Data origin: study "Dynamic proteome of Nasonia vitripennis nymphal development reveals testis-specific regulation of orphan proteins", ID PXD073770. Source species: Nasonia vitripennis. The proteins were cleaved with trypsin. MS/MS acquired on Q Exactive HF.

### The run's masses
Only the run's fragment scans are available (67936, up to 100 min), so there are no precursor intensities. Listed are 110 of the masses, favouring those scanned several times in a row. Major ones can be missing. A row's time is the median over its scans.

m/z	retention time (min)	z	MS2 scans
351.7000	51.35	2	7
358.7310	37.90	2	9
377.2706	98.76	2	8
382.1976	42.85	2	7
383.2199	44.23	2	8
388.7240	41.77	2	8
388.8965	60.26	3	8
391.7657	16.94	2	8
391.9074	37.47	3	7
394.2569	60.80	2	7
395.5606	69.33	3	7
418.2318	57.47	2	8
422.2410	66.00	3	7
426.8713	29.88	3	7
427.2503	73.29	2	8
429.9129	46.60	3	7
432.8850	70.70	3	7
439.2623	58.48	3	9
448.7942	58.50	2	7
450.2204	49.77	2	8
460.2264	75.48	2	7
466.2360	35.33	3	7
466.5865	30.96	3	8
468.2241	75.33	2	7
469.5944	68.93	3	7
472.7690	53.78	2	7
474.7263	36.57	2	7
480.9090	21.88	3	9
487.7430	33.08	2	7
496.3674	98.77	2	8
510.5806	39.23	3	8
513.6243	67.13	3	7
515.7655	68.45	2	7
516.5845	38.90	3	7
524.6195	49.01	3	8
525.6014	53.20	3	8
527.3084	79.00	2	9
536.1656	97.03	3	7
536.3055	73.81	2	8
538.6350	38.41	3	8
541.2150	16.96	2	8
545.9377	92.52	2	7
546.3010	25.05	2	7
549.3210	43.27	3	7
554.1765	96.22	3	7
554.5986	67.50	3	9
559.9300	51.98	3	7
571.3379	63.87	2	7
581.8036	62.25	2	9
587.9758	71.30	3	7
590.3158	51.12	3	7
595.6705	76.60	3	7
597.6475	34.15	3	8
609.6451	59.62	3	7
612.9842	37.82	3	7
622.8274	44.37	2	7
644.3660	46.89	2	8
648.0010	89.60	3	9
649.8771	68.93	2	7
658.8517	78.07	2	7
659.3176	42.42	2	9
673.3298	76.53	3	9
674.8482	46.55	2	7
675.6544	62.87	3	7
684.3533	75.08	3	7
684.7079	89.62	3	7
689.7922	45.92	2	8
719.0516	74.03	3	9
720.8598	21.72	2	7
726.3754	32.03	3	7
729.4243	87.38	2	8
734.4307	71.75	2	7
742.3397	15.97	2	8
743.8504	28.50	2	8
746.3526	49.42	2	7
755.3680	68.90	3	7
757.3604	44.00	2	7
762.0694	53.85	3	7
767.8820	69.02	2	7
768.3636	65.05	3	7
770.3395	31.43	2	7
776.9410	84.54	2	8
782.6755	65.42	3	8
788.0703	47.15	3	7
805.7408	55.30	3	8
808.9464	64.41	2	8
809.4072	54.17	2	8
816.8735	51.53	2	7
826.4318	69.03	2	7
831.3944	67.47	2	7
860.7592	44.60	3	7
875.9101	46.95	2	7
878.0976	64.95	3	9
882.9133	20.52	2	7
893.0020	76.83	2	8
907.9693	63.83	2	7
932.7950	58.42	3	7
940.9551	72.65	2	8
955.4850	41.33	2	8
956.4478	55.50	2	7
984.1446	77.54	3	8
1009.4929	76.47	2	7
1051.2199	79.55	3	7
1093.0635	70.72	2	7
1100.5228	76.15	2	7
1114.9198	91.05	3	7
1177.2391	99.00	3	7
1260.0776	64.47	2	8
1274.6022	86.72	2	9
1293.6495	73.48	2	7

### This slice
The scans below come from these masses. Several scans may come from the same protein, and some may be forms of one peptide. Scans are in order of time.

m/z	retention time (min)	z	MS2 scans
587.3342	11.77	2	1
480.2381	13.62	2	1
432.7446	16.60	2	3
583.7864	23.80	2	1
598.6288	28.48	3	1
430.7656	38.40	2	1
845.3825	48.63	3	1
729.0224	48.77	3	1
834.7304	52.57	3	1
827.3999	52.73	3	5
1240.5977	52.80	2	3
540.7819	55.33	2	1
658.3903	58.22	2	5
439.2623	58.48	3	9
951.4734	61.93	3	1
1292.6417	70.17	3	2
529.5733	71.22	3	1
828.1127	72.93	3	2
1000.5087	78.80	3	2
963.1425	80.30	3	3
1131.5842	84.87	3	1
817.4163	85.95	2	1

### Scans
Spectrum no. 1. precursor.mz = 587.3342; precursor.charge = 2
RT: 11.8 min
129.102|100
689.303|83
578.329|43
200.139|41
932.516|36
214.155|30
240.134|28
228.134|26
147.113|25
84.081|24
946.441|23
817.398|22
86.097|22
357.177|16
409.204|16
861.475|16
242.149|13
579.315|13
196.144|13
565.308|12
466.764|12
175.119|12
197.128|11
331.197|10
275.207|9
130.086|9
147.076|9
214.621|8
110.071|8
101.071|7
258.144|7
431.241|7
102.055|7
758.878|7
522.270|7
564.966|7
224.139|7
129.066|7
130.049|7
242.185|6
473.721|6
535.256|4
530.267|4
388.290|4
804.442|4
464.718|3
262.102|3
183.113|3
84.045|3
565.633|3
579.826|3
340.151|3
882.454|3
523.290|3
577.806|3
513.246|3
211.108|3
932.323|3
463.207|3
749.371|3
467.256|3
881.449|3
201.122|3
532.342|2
ID: QIAGGSQSGLKK
P(correct): 0.99
Source protein: 3'-5' exonuclease domain-containing protein (A0A7M6ULF7)
Identified fragments: y1-H2O = 129.102; precursor-H2O²⁺ = 578.329; y10 = 932.516; a2 = 214.155; int SGL-H2O = 240.134; y1 = 147.113; immonium K-NH3 = 84.081; immonium L/I = 86.097; y9 = 861.475; b2 = 242.149; y10²⁺ = 466.764; y2 = 275.207; y1-NH3 = 130.086; a1 = 101.071; int SGL = 258.144; y9²⁺ = 431.241; b2-H2O = 224.139; y3 = 388.290; immonium Q-NH3 = 84.045; b10-H2O+i = 882.454; b10-H2O = 881.449; y5 = 532.342
Probably mixed in: NLEKPEC(cam)QR (2+, m/z 587.29): y1 = 175.119; b2 = 228.134; b3 = 357.177; y3 = 463.207; y5 = 689.303; y6 = 817.398; y7 = 946.441

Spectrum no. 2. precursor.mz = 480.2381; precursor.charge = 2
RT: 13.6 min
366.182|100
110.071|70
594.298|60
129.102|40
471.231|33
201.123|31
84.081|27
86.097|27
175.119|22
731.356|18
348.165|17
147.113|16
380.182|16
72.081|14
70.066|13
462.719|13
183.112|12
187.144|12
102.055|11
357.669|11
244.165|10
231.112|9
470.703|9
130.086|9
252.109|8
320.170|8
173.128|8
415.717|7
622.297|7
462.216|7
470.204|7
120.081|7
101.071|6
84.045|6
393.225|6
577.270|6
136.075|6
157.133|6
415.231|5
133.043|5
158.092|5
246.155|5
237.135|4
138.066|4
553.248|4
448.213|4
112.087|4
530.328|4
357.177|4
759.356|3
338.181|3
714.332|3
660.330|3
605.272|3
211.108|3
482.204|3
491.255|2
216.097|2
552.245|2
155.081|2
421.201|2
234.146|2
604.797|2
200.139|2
ID: EVHNSFAR
P(correct): 0.99
Source protein: Ubiquitin carboxyl-terminal hydrolase (100113979, A0A7M7GH14)
Identified fragments: b3 = 366.182; immonium H = 110.071; y5 = 594.298; precursor-H2O²⁺ = 471.231; a2 = 201.123; y1 = 175.119; y6 = 731.356; b3-H2O = 348.165; immonium V = 72.081; a1 = 102.055; b6²⁺ = 357.669; int HN = 252.109; y7²⁺ = 415.717; b4-H2O = 462.216; immonium F = 120.081; immonium E-H2O = 84.045; y3 = 393.225; y5-NH3 = 577.270; y1-NH3 = 158.092; y2 = 246.155; int VH = 237.135; immonium R-NH3 = 112.087; y6-H2O²⁺ = 357.177; a3 = 338.181; b6 = 714.332; b2-H2O = 211.108

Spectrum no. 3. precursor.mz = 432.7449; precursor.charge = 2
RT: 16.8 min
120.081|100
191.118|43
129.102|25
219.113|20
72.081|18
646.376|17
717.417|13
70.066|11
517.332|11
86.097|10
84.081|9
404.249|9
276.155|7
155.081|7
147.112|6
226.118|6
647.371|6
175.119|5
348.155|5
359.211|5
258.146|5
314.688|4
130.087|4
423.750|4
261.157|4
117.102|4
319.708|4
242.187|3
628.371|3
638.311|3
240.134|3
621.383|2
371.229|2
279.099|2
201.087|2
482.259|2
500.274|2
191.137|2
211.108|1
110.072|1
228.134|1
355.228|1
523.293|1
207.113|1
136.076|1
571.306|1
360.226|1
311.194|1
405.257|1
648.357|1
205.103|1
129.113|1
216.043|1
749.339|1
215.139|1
ID: FAEIKEK
P(correct): 0.99
Source protein: Elongation factor 1-alpha (100114226, A0A7M7LUH4)
Identified fragments: immonium F = 120.081; a2 = 191.118; y1-H2O = 129.102; b2 = 219.113; y5 = 646.376; y6 = 717.417; y4 = 517.332; immonium L/I = 86.097; immonium K-NH3 = 84.081; y3 = 404.249; y2 = 276.155; y1 = 147.112; b3 = 348.155; y6²⁺ = 359.211; y2-H2O = 258.146; y5-H2O²⁺ = 314.688; y1-NH3 = 130.087; int IK = 242.187; y5-H2O = 628.371; int EIK = 371.229; int AE = 201.087; int EIKE = 500.274

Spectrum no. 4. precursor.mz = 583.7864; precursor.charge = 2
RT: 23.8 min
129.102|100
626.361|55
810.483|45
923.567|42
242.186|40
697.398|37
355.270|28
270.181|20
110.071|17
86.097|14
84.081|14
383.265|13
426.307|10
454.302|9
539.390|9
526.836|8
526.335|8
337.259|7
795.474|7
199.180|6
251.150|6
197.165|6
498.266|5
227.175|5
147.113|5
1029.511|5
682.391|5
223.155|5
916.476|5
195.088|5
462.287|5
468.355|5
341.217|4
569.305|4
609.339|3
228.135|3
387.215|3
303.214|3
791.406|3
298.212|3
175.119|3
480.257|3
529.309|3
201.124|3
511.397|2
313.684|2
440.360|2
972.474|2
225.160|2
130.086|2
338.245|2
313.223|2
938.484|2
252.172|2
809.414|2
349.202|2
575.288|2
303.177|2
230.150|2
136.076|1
ID: HGYYTIEQR
P(correct): 0.90
Source protein: Acid sphingomyelinase-like phosphodiesterase 3b (A0A7M7GCI1)
Identified fragments: immonium H = 110.071; immonium L/I = 86.097; y8 = 1029.511; b2 = 195.088; y6-H2O = 791.406; y1 = 175.119; y7 = 972.474; y6 = 809.414; y2 = 303.177; immonium Y = 136.076
Probably mixed in: IKIIAPPERK (2+, m/z 582.88): y1 = 147.113; b2 = 242.186; y2 = 303.214; b3 = 355.270; b4 = 468.355; y4 = 529.309; b5 = 539.390; y5 = 626.361; y6 = 697.398; y7 = 810.483; y8 = 923.567

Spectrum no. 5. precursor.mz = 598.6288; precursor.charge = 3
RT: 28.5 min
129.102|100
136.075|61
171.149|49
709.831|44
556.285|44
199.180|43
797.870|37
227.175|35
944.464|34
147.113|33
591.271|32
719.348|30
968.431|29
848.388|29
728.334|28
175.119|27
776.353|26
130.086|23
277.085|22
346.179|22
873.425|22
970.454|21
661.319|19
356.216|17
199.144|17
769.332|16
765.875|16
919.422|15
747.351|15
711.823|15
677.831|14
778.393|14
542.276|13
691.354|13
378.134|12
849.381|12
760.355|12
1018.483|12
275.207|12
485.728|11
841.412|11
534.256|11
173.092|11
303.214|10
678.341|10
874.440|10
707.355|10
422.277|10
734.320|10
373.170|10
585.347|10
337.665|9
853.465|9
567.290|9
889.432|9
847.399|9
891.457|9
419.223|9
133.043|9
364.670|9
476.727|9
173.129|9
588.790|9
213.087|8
ID: VVTATDDAELAKQM(ox)ER isolated at M+1
P(correct): 0.90
Identified fragments: a2 = 171.149; y14²⁺ = 797.870; y1 = 175.119; y11²⁺ = 661.319; b2 = 199.144; y14-CH4SO²⁺ = 765.875; y13²⁺ = 747.351; y12²⁺ = 711.823; y6 = 778.393; y7-NH3 = 874.440; y5 = 707.355; y15²⁺ = 847.399; y7 = 891.457
Probably mixed in: M(ox)ETPGVM(ox)EIDNDEKR (3+, m/z 599.27): b2 = 277.085; y2 = 303.214; b3 = 378.134; y6 = 776.353; y7 = 889.432; y8 = 1018.483

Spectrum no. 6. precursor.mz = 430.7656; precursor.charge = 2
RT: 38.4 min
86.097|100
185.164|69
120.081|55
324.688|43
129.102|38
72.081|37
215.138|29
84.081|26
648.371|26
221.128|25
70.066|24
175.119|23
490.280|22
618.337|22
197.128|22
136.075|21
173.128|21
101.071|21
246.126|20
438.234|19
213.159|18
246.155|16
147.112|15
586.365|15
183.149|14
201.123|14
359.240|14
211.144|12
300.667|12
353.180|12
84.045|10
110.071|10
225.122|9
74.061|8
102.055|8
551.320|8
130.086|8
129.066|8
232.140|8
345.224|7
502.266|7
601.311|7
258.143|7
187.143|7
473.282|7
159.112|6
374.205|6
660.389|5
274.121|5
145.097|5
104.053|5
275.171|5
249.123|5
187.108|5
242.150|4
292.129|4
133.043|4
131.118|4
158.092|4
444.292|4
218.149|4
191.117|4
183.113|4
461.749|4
ID: LVPLYQK
P(correct): 0.99
Source protein: Ubiquitin carboxyl-terminal hydrolase (100113979, A0A7M7GH14)
Identified fragments: immonium L/I = 86.097; a2 = 185.164; y5²⁺ = 324.688; y1-H2O = 129.102; immonium V = 72.081; immonium K-NH3 = 84.081; y5 = 648.371; immonium P = 70.066; int VP = 197.128; immonium Y = 136.075; immonium Q = 101.071; y3 = 438.234; b2 = 213.159; y1 = 147.112; b5 = 586.365; int PL-CO = 183.149; int PL = 211.144; immonium Q-NH3 = 84.045; y4 = 551.320; y1-NH3 = 130.086; int PLYQ = 502.266; y2-NH3 = 258.143; int PLY = 374.205; y2 = 275.171; int YQ = 292.129

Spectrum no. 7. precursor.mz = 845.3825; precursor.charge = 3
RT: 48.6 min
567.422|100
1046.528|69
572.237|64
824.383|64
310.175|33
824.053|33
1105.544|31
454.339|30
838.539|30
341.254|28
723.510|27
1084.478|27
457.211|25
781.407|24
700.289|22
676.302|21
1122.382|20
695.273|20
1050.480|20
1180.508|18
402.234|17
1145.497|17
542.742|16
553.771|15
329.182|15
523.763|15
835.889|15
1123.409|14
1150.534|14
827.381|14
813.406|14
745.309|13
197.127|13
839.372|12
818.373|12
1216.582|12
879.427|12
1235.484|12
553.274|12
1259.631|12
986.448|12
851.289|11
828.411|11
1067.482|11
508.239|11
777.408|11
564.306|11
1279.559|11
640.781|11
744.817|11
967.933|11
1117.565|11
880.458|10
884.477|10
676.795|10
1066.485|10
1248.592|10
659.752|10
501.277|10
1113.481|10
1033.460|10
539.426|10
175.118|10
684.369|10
ID: SVEM(ox)HHEALTEAVPGDNVGFNVK, carrying a calcium ion in place of two protons (+37.947 Da) at an undetermined site
P(correct): 0.40
Source protein: Elongation factor 1-alpha (100114226, A0A7M7LUH4), if the peptide is right
Identified fragments: precursor-CH4SO³⁺+i = 824.383; precursor-CH4SO³⁺ = 824.053; y10 = 1084.478; b12²⁺ = 676.302; b9 = 1050.480; y10²⁺ = 542.742; precursor-H2O³⁺ = 839.372; y5 = 564.306; b11²⁺ = 640.781; y18²⁺ = 967.933

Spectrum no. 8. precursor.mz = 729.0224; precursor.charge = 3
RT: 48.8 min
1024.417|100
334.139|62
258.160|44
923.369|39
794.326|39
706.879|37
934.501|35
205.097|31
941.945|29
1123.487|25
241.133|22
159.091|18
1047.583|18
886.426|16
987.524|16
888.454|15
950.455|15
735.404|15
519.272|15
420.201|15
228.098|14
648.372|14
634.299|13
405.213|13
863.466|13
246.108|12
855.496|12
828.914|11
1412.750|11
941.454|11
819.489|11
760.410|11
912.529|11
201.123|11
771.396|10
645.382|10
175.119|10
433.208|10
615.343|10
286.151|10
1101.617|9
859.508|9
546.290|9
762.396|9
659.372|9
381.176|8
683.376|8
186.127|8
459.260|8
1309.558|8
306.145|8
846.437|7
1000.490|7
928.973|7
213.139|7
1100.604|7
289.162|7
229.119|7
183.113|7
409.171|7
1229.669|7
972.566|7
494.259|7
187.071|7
ID: WVQDDEPSGAIVQDNRLDK
P(correct): 0.90
Source protein: Ubiquitin carboxyl-terminal hydrolase (100113979, A0A7M7GH14)
Identified fragments: a2 = 258.160; y13²⁺ = 706.879; y17-NH3²⁺ = 941.945; immonium W = 159.091; y16²⁺ = 886.426; y8 = 987.524; y7 = 888.454; y17²⁺ = 950.455; y15²⁺ = 828.914; y13 = 1412.750; y17-H2O²⁺ = 941.454; y14²⁺ = 771.396; b2 = 286.151; y14-H2O²⁺ = 762.396; y9 = 1100.604; y8²⁺ = 494.259
Probably mixed in: FGEVTEC(cam)DVMNR (2+, m/z 728.81): y1 = 175.119; b2 = 205.097; y2 = 289.162; b3 = 334.139; y3 = 420.201; b4 = 433.208; y4 = 519.272; y5 = 634.299; y6 = 794.326; y7 = 923.369; y8 = 1024.417; y9 = 1123.487; y11 = 1309.558

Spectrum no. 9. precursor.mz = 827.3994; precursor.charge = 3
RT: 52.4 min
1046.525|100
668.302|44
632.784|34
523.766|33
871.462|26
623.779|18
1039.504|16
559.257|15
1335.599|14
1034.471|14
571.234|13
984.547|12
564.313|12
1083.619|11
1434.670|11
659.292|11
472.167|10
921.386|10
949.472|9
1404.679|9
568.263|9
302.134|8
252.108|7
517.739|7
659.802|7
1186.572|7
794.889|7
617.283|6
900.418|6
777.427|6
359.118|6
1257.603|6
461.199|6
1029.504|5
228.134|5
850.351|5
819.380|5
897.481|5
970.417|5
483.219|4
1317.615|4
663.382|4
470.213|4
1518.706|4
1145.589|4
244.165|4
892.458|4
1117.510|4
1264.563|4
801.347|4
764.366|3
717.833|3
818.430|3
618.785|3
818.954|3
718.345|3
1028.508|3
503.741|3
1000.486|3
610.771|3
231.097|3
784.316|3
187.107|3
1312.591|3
ID: SVEMHHEALTEAVPGDNVGFNVK
P(correct): 0.99
Source protein: Elongation factor 1-alpha (100114226, A0A7M7LUH4)
Identified fragments: y10 = 1046.525; b12²⁺ = 668.302; b11²⁺ = 632.784; y10²⁺ = 523.766; b11-H2O²⁺ = 623.779; b10-H2O²⁺ = 559.257; b12 = 1335.599; b9 = 1034.471; y5 = 564.313; b13 = 1434.670; b12-H2O²⁺ = 659.292; b8 = 921.386; y9 = 949.472; b10²⁺ = 568.263; int TEA = 302.134; b9²⁺ = 517.739; y7 = 777.427; b8²⁺ = 461.199; y10-NH3 = 1029.504; b7 = 850.351; int PGDNV = 483.219; y6 = 663.382; y11 = 1145.589; y8 = 892.458; b10-H2O = 1117.510; b11 = 1264.563; b13²⁺ = 717.833; y10-H2O = 1028.508; int TE = 231.097; b2 = 187.107

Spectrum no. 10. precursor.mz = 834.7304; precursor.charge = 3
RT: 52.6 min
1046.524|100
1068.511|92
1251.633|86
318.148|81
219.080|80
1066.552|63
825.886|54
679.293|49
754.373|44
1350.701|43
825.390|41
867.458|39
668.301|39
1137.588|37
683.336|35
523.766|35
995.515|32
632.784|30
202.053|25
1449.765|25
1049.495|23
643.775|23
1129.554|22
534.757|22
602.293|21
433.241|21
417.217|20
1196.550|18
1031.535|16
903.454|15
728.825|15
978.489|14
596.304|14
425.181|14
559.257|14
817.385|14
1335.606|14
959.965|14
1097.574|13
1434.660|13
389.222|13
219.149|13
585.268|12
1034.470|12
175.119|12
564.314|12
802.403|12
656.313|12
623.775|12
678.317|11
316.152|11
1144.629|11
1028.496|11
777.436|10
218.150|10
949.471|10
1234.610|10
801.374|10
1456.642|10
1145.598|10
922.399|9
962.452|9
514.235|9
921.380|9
ID: no confident match

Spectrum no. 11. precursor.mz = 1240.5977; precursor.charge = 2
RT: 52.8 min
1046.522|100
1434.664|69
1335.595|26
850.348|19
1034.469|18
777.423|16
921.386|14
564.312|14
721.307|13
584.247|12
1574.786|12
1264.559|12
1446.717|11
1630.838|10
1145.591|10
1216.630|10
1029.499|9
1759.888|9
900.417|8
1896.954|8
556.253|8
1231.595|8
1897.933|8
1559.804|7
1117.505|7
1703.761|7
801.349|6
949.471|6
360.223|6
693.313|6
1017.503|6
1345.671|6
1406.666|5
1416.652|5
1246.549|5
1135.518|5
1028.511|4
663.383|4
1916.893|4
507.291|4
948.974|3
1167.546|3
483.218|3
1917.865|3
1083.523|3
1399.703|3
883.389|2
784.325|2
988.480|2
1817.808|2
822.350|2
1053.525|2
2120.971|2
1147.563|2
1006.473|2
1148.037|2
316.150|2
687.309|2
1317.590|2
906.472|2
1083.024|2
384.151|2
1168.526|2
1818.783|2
The same neutral mass as scan 9, at another charge and at about the same time. Shared peaks include scan 9's b12, b13, y5, y6, y7, y9, y10 and y11.
ID: SVEMHHEALTEAVPGDNVGFNVK
P(correct): 0.99
Source protein: Elongation factor 1-alpha (100114226, A0A7M7LUH4)
Identified fragments: y10 = 1046.522; b13 = 1434.664; b12 = 1335.595; b7 = 850.348; b9 = 1034.469; y7 = 777.423; b8 = 921.386; y5 = 564.312; b6 = 721.307; b5 = 584.247; b11 = 1264.559; y14 = 1446.717; y16 = 1630.838; y11 = 1145.591; y12 = 1216.630; y10-NH3 = 1029.499; y17 = 1759.888; y18 = 1896.954; a5 = 556.253; precursor-H2O²⁺ = 1231.595; y15 = 1559.804; b10-H2O = 1117.505; b16 = 1703.761; y9 = 949.471; y3 = 360.223; a6 = 693.313; y19²⁺ = 1017.503; y13 = 1345.671; a13 = 1406.666; b13-H2O = 1416.652; b11-H2O = 1246.549; b10 = 1135.518; y10-H2O = 1028.511; y6 = 663.383; y4 = 507.291; y18²⁺ = 948.974; b22²⁺ = 1167.546; int PGDNV = 483.218; y20²⁺+i = 1083.523; b17 = 1817.808; a7 = 822.350; b20 = 2120.971; a9 = 1006.473; b3 = 316.150; b12-H2O = 1317.590; y20²⁺ = 1083.024; int PGDN = 384.151

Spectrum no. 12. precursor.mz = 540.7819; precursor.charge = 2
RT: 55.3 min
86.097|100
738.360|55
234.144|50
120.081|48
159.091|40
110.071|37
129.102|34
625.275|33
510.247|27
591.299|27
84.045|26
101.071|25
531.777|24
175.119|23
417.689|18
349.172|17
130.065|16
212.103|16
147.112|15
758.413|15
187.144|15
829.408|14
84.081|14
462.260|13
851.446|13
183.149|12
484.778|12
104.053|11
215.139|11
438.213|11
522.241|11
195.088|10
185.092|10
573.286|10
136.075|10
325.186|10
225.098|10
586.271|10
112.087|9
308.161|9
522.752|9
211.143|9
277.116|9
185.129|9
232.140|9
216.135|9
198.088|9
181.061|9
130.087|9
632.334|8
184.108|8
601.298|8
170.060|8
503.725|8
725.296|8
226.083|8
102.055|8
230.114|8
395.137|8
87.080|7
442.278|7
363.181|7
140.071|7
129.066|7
ID: QTLFEIDSK
P(correct): 0.99
Source protein: Ubiquitin carboxyl-terminal hydrolase (100113979, A0A7M7GH14)
Identified fragments: immonium L/I = 86.097; y6 = 738.360; y2 = 234.144; immonium F = 120.081; y1-H2O = 129.102; y5 = 591.299; immonium E-H2O = 84.045; a1 = 101.071; precursor-H2O²⁺ = 531.777; y3 = 349.172; b2-H2O = 212.103; y1 = 147.112; int TL-CO = 187.144; b7-H2O = 829.408; immonium K-NH3 = 84.081; y4 = 462.260; y7 = 851.446; int TL = 215.139; y5-H2O = 573.286; b3-H2O = 325.186; int FE = 277.116; y2-H2O = 216.135; y1-NH3 = 130.087; b5-H2O = 601.298; immonium E = 102.055; b2 = 230.114

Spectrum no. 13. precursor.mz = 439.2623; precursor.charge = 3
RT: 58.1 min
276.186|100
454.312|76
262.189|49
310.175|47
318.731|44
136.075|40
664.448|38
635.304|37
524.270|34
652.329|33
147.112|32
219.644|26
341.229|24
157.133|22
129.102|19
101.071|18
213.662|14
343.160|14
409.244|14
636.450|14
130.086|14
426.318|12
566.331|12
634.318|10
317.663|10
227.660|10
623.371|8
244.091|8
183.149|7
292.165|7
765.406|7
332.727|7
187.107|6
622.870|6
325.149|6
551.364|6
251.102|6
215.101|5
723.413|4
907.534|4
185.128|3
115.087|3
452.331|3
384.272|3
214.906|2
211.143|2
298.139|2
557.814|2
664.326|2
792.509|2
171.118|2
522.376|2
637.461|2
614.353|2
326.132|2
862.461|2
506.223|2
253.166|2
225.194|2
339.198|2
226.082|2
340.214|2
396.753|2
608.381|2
ID: ALRLPLQDVYK
P(correct): 0.99
Source protein: Elongation factor 1-alpha (100114226, A0A7M7LUH4)
Identified fragments: b5²⁺ = 276.186; b4 = 454.312; y2 = 310.175; immonium Y = 136.075; b6 = 664.448; y5-NH3 = 635.304; y4 = 524.270; y5 = 652.329; y1 = 147.112; b3 = 341.229; a2 = 157.133; y1-H2O = 129.102; immonium Q = 101.071; int QDV = 343.160; y3 = 409.244; a6 = 636.450; y1-NH3 = 130.086; a4 = 426.318; y9²⁺ = 566.331; y5-H2O = 634.318; y5-H2O²⁺ = 317.663; b4²⁺ = 227.660; y10²⁺+i = 623.371; int QD = 244.091; int LP-CO = 183.149; y2-H2O = 292.165; y6 = 765.406; b6²⁺ = 332.727; int DV-CO = 187.107; y10²⁺ = 622.870; b5 = 551.364; int DV = 215.101; b8 = 907.534; b2 = 185.128; int LP = 211.143; y9-NH3²⁺ = 557.814; b7 = 792.509; b3²⁺ = 171.118; y10-NH3²⁺ = 614.353; y7 = 862.461; int QDVY = 506.223; b7²⁺ = 396.753

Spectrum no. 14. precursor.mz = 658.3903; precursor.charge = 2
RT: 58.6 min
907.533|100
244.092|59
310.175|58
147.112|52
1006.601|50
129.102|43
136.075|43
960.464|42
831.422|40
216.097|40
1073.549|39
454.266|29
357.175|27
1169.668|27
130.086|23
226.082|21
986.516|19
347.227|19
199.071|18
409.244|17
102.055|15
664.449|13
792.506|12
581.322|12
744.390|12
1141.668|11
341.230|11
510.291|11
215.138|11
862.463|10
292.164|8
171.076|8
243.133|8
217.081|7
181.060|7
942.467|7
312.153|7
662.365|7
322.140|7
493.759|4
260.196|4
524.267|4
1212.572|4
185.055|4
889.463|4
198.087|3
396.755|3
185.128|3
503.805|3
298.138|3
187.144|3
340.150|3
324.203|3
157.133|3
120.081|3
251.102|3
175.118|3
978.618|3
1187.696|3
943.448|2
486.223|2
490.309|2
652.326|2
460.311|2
The same neutral mass as scan 13, at another charge and at about the same time. The peaks in common include that scan's b7²⁺, b8, y1, y2, y3, y4, y5 and y7.
ID: ALRLPLQDVYK
P(correct): 0.99
Source protein: Elongation factor 1-alpha (100114226, A0A7M7LUH4)
Identified fragments: b8 = 907.533; int QD = 244.092; y2 = 310.175; y1 = 147.112; b9 = 1006.601; y1-H2O = 129.102; immonium Y = 136.075; int QD-CO = 216.097; b8²⁺ = 454.266; int LQD = 357.175; b10 = 1169.668; y1-NH3 = 130.086; y3 = 409.244; b6 = 664.449; b7 = 792.506; a10 = 1141.668; b3 = 341.230; y7 = 862.463; y2-H2O = 292.164; y4 = 524.267; b7²⁺ = 396.755; b2 = 185.128; b9²⁺ = 503.805; b3-NH3 = 324.203; a2 = 157.133; y5 = 652.326

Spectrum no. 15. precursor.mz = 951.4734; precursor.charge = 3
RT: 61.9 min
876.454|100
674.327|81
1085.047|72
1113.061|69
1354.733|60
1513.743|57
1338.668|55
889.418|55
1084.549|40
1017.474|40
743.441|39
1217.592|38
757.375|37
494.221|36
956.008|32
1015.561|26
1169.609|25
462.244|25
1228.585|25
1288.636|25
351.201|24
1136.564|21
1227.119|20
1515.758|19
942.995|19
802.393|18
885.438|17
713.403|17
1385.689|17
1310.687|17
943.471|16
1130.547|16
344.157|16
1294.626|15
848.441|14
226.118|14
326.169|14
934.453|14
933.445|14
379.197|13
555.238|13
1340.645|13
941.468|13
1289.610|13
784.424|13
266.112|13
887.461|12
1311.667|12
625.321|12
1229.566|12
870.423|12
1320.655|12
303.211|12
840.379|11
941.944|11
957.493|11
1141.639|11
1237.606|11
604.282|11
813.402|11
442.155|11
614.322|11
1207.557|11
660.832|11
ID: EGPIDLGPC(cam)PSGDQWVQAAKPTIEKR isolated at M+3
P(correct): 0.90
Source protein: Ubiquitin carboxyl-terminal hydrolase (100113979, A0A7M7GH14)
Identified fragments: y19²⁺+i = 1085.047; y20²⁺ = 1113.061; y19²⁺ = 1084.549; y6 = 743.441; b5-H2O = 494.221; y17²⁺ = 956.008; y21²⁺ = 1169.609; y22²⁺ = 1227.119; b4-H2O = 379.197; b3-H2O = 266.112; b6 = 625.321; y2 = 303.211

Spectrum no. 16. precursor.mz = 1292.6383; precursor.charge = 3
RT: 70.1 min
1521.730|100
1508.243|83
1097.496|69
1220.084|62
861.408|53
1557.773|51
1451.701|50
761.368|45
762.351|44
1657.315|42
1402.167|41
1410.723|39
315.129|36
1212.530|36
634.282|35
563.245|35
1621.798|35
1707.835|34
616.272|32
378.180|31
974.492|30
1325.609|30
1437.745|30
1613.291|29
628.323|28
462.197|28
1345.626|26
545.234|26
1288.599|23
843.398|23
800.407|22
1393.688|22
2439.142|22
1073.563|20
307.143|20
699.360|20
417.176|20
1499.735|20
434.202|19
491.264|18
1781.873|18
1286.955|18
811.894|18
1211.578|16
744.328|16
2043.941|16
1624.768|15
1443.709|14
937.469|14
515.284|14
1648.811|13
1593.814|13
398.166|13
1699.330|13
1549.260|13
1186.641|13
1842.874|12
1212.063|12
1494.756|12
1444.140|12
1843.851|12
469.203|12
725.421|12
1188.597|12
ID: GAADFTAQVIVLNHPGQISNGYTPVLDC(cam)HTAHIAC(cam)K
P(correct): 0.99
Source protein: Elongation factor 1-alpha (100114226, A0A7M7LUH4)
Identified fragments: y13 = 1521.730; y27²⁺ = 1508.243; y9 = 1097.496; y22²⁺ = 1220.084; b9 = 861.408; y28²⁺ = 1557.773; y26²⁺ = 1451.701; y13²⁺ = 761.368; b8 = 762.351; y30²⁺ = 1657.315; y25²⁺ = 1402.167; b4 = 315.129; y10 = 1212.530; b7 = 634.282; b6 = 563.245; y29²⁺ = 1621.798; y31²⁺ = 1707.835; b7-H2O = 616.272; y3 = 378.180; b10 = 974.492; y11 = 1325.609; b14 = 1437.745; y29-NH3²⁺ = 1613.291; y5 = 628.323; b5 = 462.197; y24²⁺ = 1345.626; b6-H2O = 545.234; y23²⁺ = 1288.599; b9-H2O = 843.398; y7 = 800.407; y22 = 2439.142; b11 = 1073.563; y2 = 307.143; y6 = 699.360; y27-NH3²⁺ = 1499.735; a5 = 434.202; y4 = 491.264; precursor-NH3³⁺ = 1286.955; y14²⁺ = 811.894; y22-NH3²⁺ = 1211.578; b8-H2O = 744.328; y18 = 2043.941; b31²⁺ = 1624.768; y8 = 937.469; y30-NH3²⁺ = 1648.811; y31-NH3²⁺ = 1699.330; y28-NH3²⁺ = 1549.260; b12 = 1186.641; y16 = 1842.874

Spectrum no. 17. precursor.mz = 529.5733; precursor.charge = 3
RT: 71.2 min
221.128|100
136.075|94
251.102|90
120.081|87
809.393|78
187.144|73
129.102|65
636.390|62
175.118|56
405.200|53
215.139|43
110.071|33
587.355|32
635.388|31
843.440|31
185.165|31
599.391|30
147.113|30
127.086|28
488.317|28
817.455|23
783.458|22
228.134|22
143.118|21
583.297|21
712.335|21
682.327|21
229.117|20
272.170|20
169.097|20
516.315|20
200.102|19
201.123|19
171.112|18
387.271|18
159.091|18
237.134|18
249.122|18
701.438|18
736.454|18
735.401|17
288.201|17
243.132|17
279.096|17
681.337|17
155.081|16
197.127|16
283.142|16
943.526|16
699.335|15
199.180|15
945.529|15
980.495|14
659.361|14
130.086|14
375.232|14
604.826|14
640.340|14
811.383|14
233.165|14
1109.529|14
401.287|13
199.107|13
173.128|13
ID: DYAQEAVEYFSHK
P(correct): 0.65
Source protein: 3'-5' exonuclease domain-containing protein (A0A7M6ULF7), if the peptide is right
Identified fragments: immonium Y = 136.075; a2 = 251.102; immonium F = 120.081; y1-H2O = 129.102; immonium H = 110.071; y1 = 147.113; b2 = 279.096; y5 = 681.337; y8 = 980.495; y1-NH3 = 130.086; y9 = 1109.529

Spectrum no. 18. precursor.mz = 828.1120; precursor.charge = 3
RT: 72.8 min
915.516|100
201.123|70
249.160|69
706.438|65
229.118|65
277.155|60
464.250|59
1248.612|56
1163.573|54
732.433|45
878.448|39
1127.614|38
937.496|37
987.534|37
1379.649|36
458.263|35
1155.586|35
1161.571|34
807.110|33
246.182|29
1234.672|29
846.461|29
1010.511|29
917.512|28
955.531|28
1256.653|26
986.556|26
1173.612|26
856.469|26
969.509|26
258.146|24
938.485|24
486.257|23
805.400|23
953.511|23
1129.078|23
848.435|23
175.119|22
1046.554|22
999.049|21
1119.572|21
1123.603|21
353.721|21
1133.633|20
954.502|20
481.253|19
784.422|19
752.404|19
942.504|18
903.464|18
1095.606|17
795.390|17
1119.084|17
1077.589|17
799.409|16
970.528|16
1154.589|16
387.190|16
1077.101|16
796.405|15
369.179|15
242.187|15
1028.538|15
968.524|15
ID: no confident match

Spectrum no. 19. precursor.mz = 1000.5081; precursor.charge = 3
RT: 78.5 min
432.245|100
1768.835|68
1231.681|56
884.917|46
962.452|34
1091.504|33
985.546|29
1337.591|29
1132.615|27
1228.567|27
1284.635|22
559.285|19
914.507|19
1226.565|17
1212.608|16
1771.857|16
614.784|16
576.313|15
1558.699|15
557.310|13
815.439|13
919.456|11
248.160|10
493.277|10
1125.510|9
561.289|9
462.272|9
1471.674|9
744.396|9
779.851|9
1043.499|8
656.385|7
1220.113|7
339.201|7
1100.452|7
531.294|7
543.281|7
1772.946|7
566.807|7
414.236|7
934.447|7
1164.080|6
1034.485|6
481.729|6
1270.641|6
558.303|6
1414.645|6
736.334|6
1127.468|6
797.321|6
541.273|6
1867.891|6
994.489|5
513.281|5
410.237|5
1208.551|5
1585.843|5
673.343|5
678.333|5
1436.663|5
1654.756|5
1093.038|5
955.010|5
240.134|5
ID: KIGYNPAAVAFVPISGWHGDNMLEPSTK
P(correct): 0.99
Source protein: Elongation factor 1-alpha (100114226, A0A7M7LUH4)
Identified fragments: y4 = 432.245; y16 = 1768.835; b12 = 1231.681; y16²⁺ = 884.917; y10 = 1091.504; b10 = 985.546; b11 = 1132.615; y11 = 1228.567; b24²⁺ = 1284.635; b5-NH3 = 559.285; b9 = 914.507; y23²⁺ = 1212.608; y11²⁺ = 614.784; b5 = 576.313; y14 = 1558.699; int PAAVAF = 557.310; b8 = 815.439; y8 = 919.456; y2 = 248.160; b10²⁺ = 493.277; y5 = 561.289; b4 = 462.272; y13 = 1471.674; b7 = 744.396; y14²⁺ = 779.851; y19²⁺ = 1043.499; b23²⁺ = 1220.113; int PAAV = 339.201; y5-H2O = 543.281; b11²⁺ = 566.807; y4-H2O = 414.236; y17²⁺ = 934.447; y22²⁺ = 1164.080; y9 = 1034.485; b5-H2O = 558.303; y12 = 1414.645; y13²⁺ = 736.334; int PISGW = 541.273; y17 = 1867.891; precursor-H2O³⁺ = 994.489; int PAAVA = 410.237; int PISGWH = 678.333; y15-NH3 = 1654.756; y20²⁺ = 1093.038; b18²⁺ = 955.010; int PAA = 240.134

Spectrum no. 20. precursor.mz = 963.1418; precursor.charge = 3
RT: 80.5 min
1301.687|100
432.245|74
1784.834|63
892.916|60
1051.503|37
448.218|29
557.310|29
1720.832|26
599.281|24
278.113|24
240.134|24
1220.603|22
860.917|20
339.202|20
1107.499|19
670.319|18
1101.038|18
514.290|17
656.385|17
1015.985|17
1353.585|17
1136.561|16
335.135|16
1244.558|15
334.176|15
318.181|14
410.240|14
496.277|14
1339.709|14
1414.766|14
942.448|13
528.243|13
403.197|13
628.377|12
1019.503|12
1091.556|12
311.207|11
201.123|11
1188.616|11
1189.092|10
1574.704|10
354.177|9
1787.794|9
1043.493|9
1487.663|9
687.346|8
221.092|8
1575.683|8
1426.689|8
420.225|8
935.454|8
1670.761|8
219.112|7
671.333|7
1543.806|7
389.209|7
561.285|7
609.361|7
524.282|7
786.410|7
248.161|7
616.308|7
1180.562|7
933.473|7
Relative to scan 19, the neutral mass is about 112.10 Da lighter. Recurring here: scan 19's y2, y4 and y5.
ID: IGYNPAAVAFVPISGWHGDNM(ox)LEPSTK
P(correct): 0.99
Source protein: Elongation factor 1-alpha (100114226, A0A7M7LUH4)
Identified fragments: y4 = 432.245; y16 = 1784.834; y16²⁺ = 892.916; y19²⁺ = 1051.503; b4 = 448.218; int PAAVAF = 557.310; y16-CH4SO = 1720.832; b6-NH3 = 599.281; int YN = 278.113; int PAA = 240.134; y23²⁺ = 1220.603; y16-CH4SO²⁺ = 860.917; int PAAV = 339.202; y10 = 1107.499; b7-NH3 = 670.319; y20²⁺ = 1101.038; y18²⁺ = 1015.985; y21²⁺ = 1136.561; int GYN = 335.135; y11 = 1244.558; b3 = 334.176; int VAF = 318.181; int PAAVA = 410.240; y17²⁺ = 942.448; b5-NH3 = 528.243; y19-CH4SO²⁺ = 1019.503; int IS = 201.123; int NPAA = 354.177; y10-CH4SO = 1043.493; y13 = 1487.663; b7 = 687.346; int GY = 221.092; a4 = 420.225; y8 = 935.454; y15-NH3 = 1670.761; int AF = 219.112; y5 = 561.285; b8 = 786.410; y2 = 248.161; b6 = 616.308; y11-CH4SO = 1180.562

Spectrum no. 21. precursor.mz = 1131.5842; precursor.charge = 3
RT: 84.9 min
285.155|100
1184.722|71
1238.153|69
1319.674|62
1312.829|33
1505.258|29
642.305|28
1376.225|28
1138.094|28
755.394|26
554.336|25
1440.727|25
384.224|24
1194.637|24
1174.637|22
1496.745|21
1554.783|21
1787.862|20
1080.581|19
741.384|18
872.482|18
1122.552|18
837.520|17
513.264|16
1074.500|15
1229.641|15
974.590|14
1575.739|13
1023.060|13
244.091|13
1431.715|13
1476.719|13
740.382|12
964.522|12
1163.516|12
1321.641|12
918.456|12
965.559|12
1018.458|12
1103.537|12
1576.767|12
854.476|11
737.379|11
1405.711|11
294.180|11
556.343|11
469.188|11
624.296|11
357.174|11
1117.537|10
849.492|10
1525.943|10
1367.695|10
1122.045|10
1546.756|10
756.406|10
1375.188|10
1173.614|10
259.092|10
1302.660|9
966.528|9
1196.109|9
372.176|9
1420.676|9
ID: GVQVEELYSLDDDQFENVKPIHGLIFLFK
P(correct): 0.99
Source protein: Ubiquitin carboxyl-terminal hydrolase (100113979, A0A7M7GH14)
Identified fragments: b3 = 285.155; y10 = 1184.722; y21²⁺ = 1238.153; y22²⁺ = 1319.674; y11 = 1312.829; y25²⁺ = 1505.258; b6 = 642.305; y23²⁺ = 1376.225; y19²⁺ = 1138.094; b7 = 755.394; y4 = 554.336; y24²⁺ = 1440.727; b4 = 384.224; y20²⁺ = 1194.637; y25-NH3²⁺ = 1496.745; y26²⁺ = 1554.783; y18²⁺ = 1080.581; y7 = 837.520; b5 = 513.264; y21-NH3²⁺ = 1229.641; y8 = 974.590; y17²⁺ = 1023.060; int DQ = 244.091; y24-H2O²⁺ = 1431.715; b8 = 918.456; y16²⁺ = 965.559; b7-H2O = 737.379; y2 = 294.180; b6-H2O = 624.296; int QVE = 357.174; y13 = 1525.943; y23-NH3²⁺ = 1367.695; int EE = 259.092; int EEL = 372.176

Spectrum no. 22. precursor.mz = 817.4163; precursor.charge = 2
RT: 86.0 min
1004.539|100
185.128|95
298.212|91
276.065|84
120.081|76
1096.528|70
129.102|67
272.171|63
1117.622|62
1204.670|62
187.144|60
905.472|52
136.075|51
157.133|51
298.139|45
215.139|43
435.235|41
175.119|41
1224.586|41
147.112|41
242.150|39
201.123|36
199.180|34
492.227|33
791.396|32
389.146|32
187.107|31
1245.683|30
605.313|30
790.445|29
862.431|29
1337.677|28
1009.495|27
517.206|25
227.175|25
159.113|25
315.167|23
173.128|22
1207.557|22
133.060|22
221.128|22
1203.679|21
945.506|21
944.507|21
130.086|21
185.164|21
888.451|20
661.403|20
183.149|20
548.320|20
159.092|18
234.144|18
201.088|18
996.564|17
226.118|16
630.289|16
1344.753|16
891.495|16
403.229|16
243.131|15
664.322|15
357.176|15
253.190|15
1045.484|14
ID: DC(cam)LQIVDEIIYPR
P(correct): 0.99
Source protein: 3'-5' exonuclease domain-containing protein (A0A7M6ULF7)
Identified fragments: y8 = 1004.539; b2 = 276.065; y2 = 272.171; y9 = 1117.622; y7 = 905.472; immonium Y = 136.075; y3 = 435.235; y1 = 175.119; b3 = 389.146; y10 = 1245.683; y6 = 790.445; b4 = 517.206; y7-NH3 = 888.451; y5 = 661.403; y4 = 548.320; b5 = 630.289

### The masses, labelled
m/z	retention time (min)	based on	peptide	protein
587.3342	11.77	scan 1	QIAGGSQSGLKK	3'-5' exonuclease domain-containing protein (A0A7M6ULF7)
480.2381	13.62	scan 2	EVHNSFAR	Ubiquitin carboxyl-terminal hydrolase (A0A7M7GH14)
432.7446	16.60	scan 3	FAEIKEK	Elongation factor 1-alpha (A0A7M7LUH4)
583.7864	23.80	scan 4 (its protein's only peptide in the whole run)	HGYYTIEQR	Acid sphingomyelinase-like phosphodiesterase 3b (A0A7M7GCI1) (rests on one peptide)
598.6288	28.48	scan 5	VVTATDDAELAKQM(ox)ER isolated at M+1	-
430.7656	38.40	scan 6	LVPLYQK	Ubiquitin carboxyl-terminal hydrolase (A0A7M7GH14)
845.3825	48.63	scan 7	SVEM(ox)HHEALTEAVPGDNVGFNVK plus a calcium ion in place of two protons (+37.947 Da), site not determined (only a guess)	Elongation factor 1-alpha (A0A7M7LUH4), if the peptide is right
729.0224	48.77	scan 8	WVQDDEPSGAIVQDNRLDK	Ubiquitin carboxyl-terminal hydrolase (A0A7M7GH14)
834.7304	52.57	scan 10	no label	-
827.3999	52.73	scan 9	SVEMHHEALTEAVPGDNVGFNVK	Elongation factor 1-alpha (A0A7M7LUH4)
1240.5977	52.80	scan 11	SVEMHHEALTEAVPGDNVGFNVK	Elongation factor 1-alpha (A0A7M7LUH4)
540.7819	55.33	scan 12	QTLFEIDSK	Ubiquitin carboxyl-terminal hydrolase (A0A7M7GH14)
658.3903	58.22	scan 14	ALRLPLQDVYK	Elongation factor 1-alpha (A0A7M7LUH4)
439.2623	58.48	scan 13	ALRLPLQDVYK	Elongation factor 1-alpha (A0A7M7LUH4)
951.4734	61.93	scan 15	EGPIDLGPC(cam)PSGDQWVQAAKPTIEKR isolated at M+3	Ubiquitin carboxyl-terminal hydrolase (A0A7M7GH14)
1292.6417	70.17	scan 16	GAADFTAQVIVLNHPGQISNGYTPVLDC(cam)HTAHIAC(cam)K	Elongation factor 1-alpha (A0A7M7LUH4)
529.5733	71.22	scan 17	DYAQEAVEYFSHK (uncertain)	3'-5' exonuclease domain-containing protein (A0A7M6ULF7), if the peptide is right
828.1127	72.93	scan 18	no label	-
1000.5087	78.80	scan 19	KIGYNPAAVAFVPISGWHGDNMLEPSTK	Elongation factor 1-alpha (A0A7M7LUH4)
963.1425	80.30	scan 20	IGYNPAAVAFVPISGWHGDNM(ox)LEPSTK	Elongation factor 1-alpha (A0A7M7LUH4)
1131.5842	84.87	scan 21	GVQVEELYSLDDDQFENVKPIHGLIFLFK	Ubiquitin carboxyl-terminal hydrolase (A0A7M7GH14)
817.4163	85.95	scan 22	DC(cam)LQIVDEIIYPR	3'-5' exonuclease domain-containing protein (A0A7M6ULF7)

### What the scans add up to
- Scans 1 and 22: 2 peptides of 3'-5' exonuclease domain-containing protein (A0A7M6ULF7). These scans cover residues 48-59 and 390-402 of its 829 residues. Scan 17 may belong here too.
- Scans 2, 6, 8, 12, 15 and 21: 6 peptides of Ubiquitin carboxyl-terminal hydrolase (100113979, A0A7M7GH14). These scans cover residues 29-76, 138-154, 183-208 and 290-296 of its 311 residues.
- Scans 3, 9, 11, 13, 14, 16, 19 and 20: 6 peptides of Elongation factor 1-alpha (100114226, A0A7M7LUH4). These scans cover residues 180-207, 245-255, 291-313 and 336-378 of its 461 residues. Scan 7 may belong here too.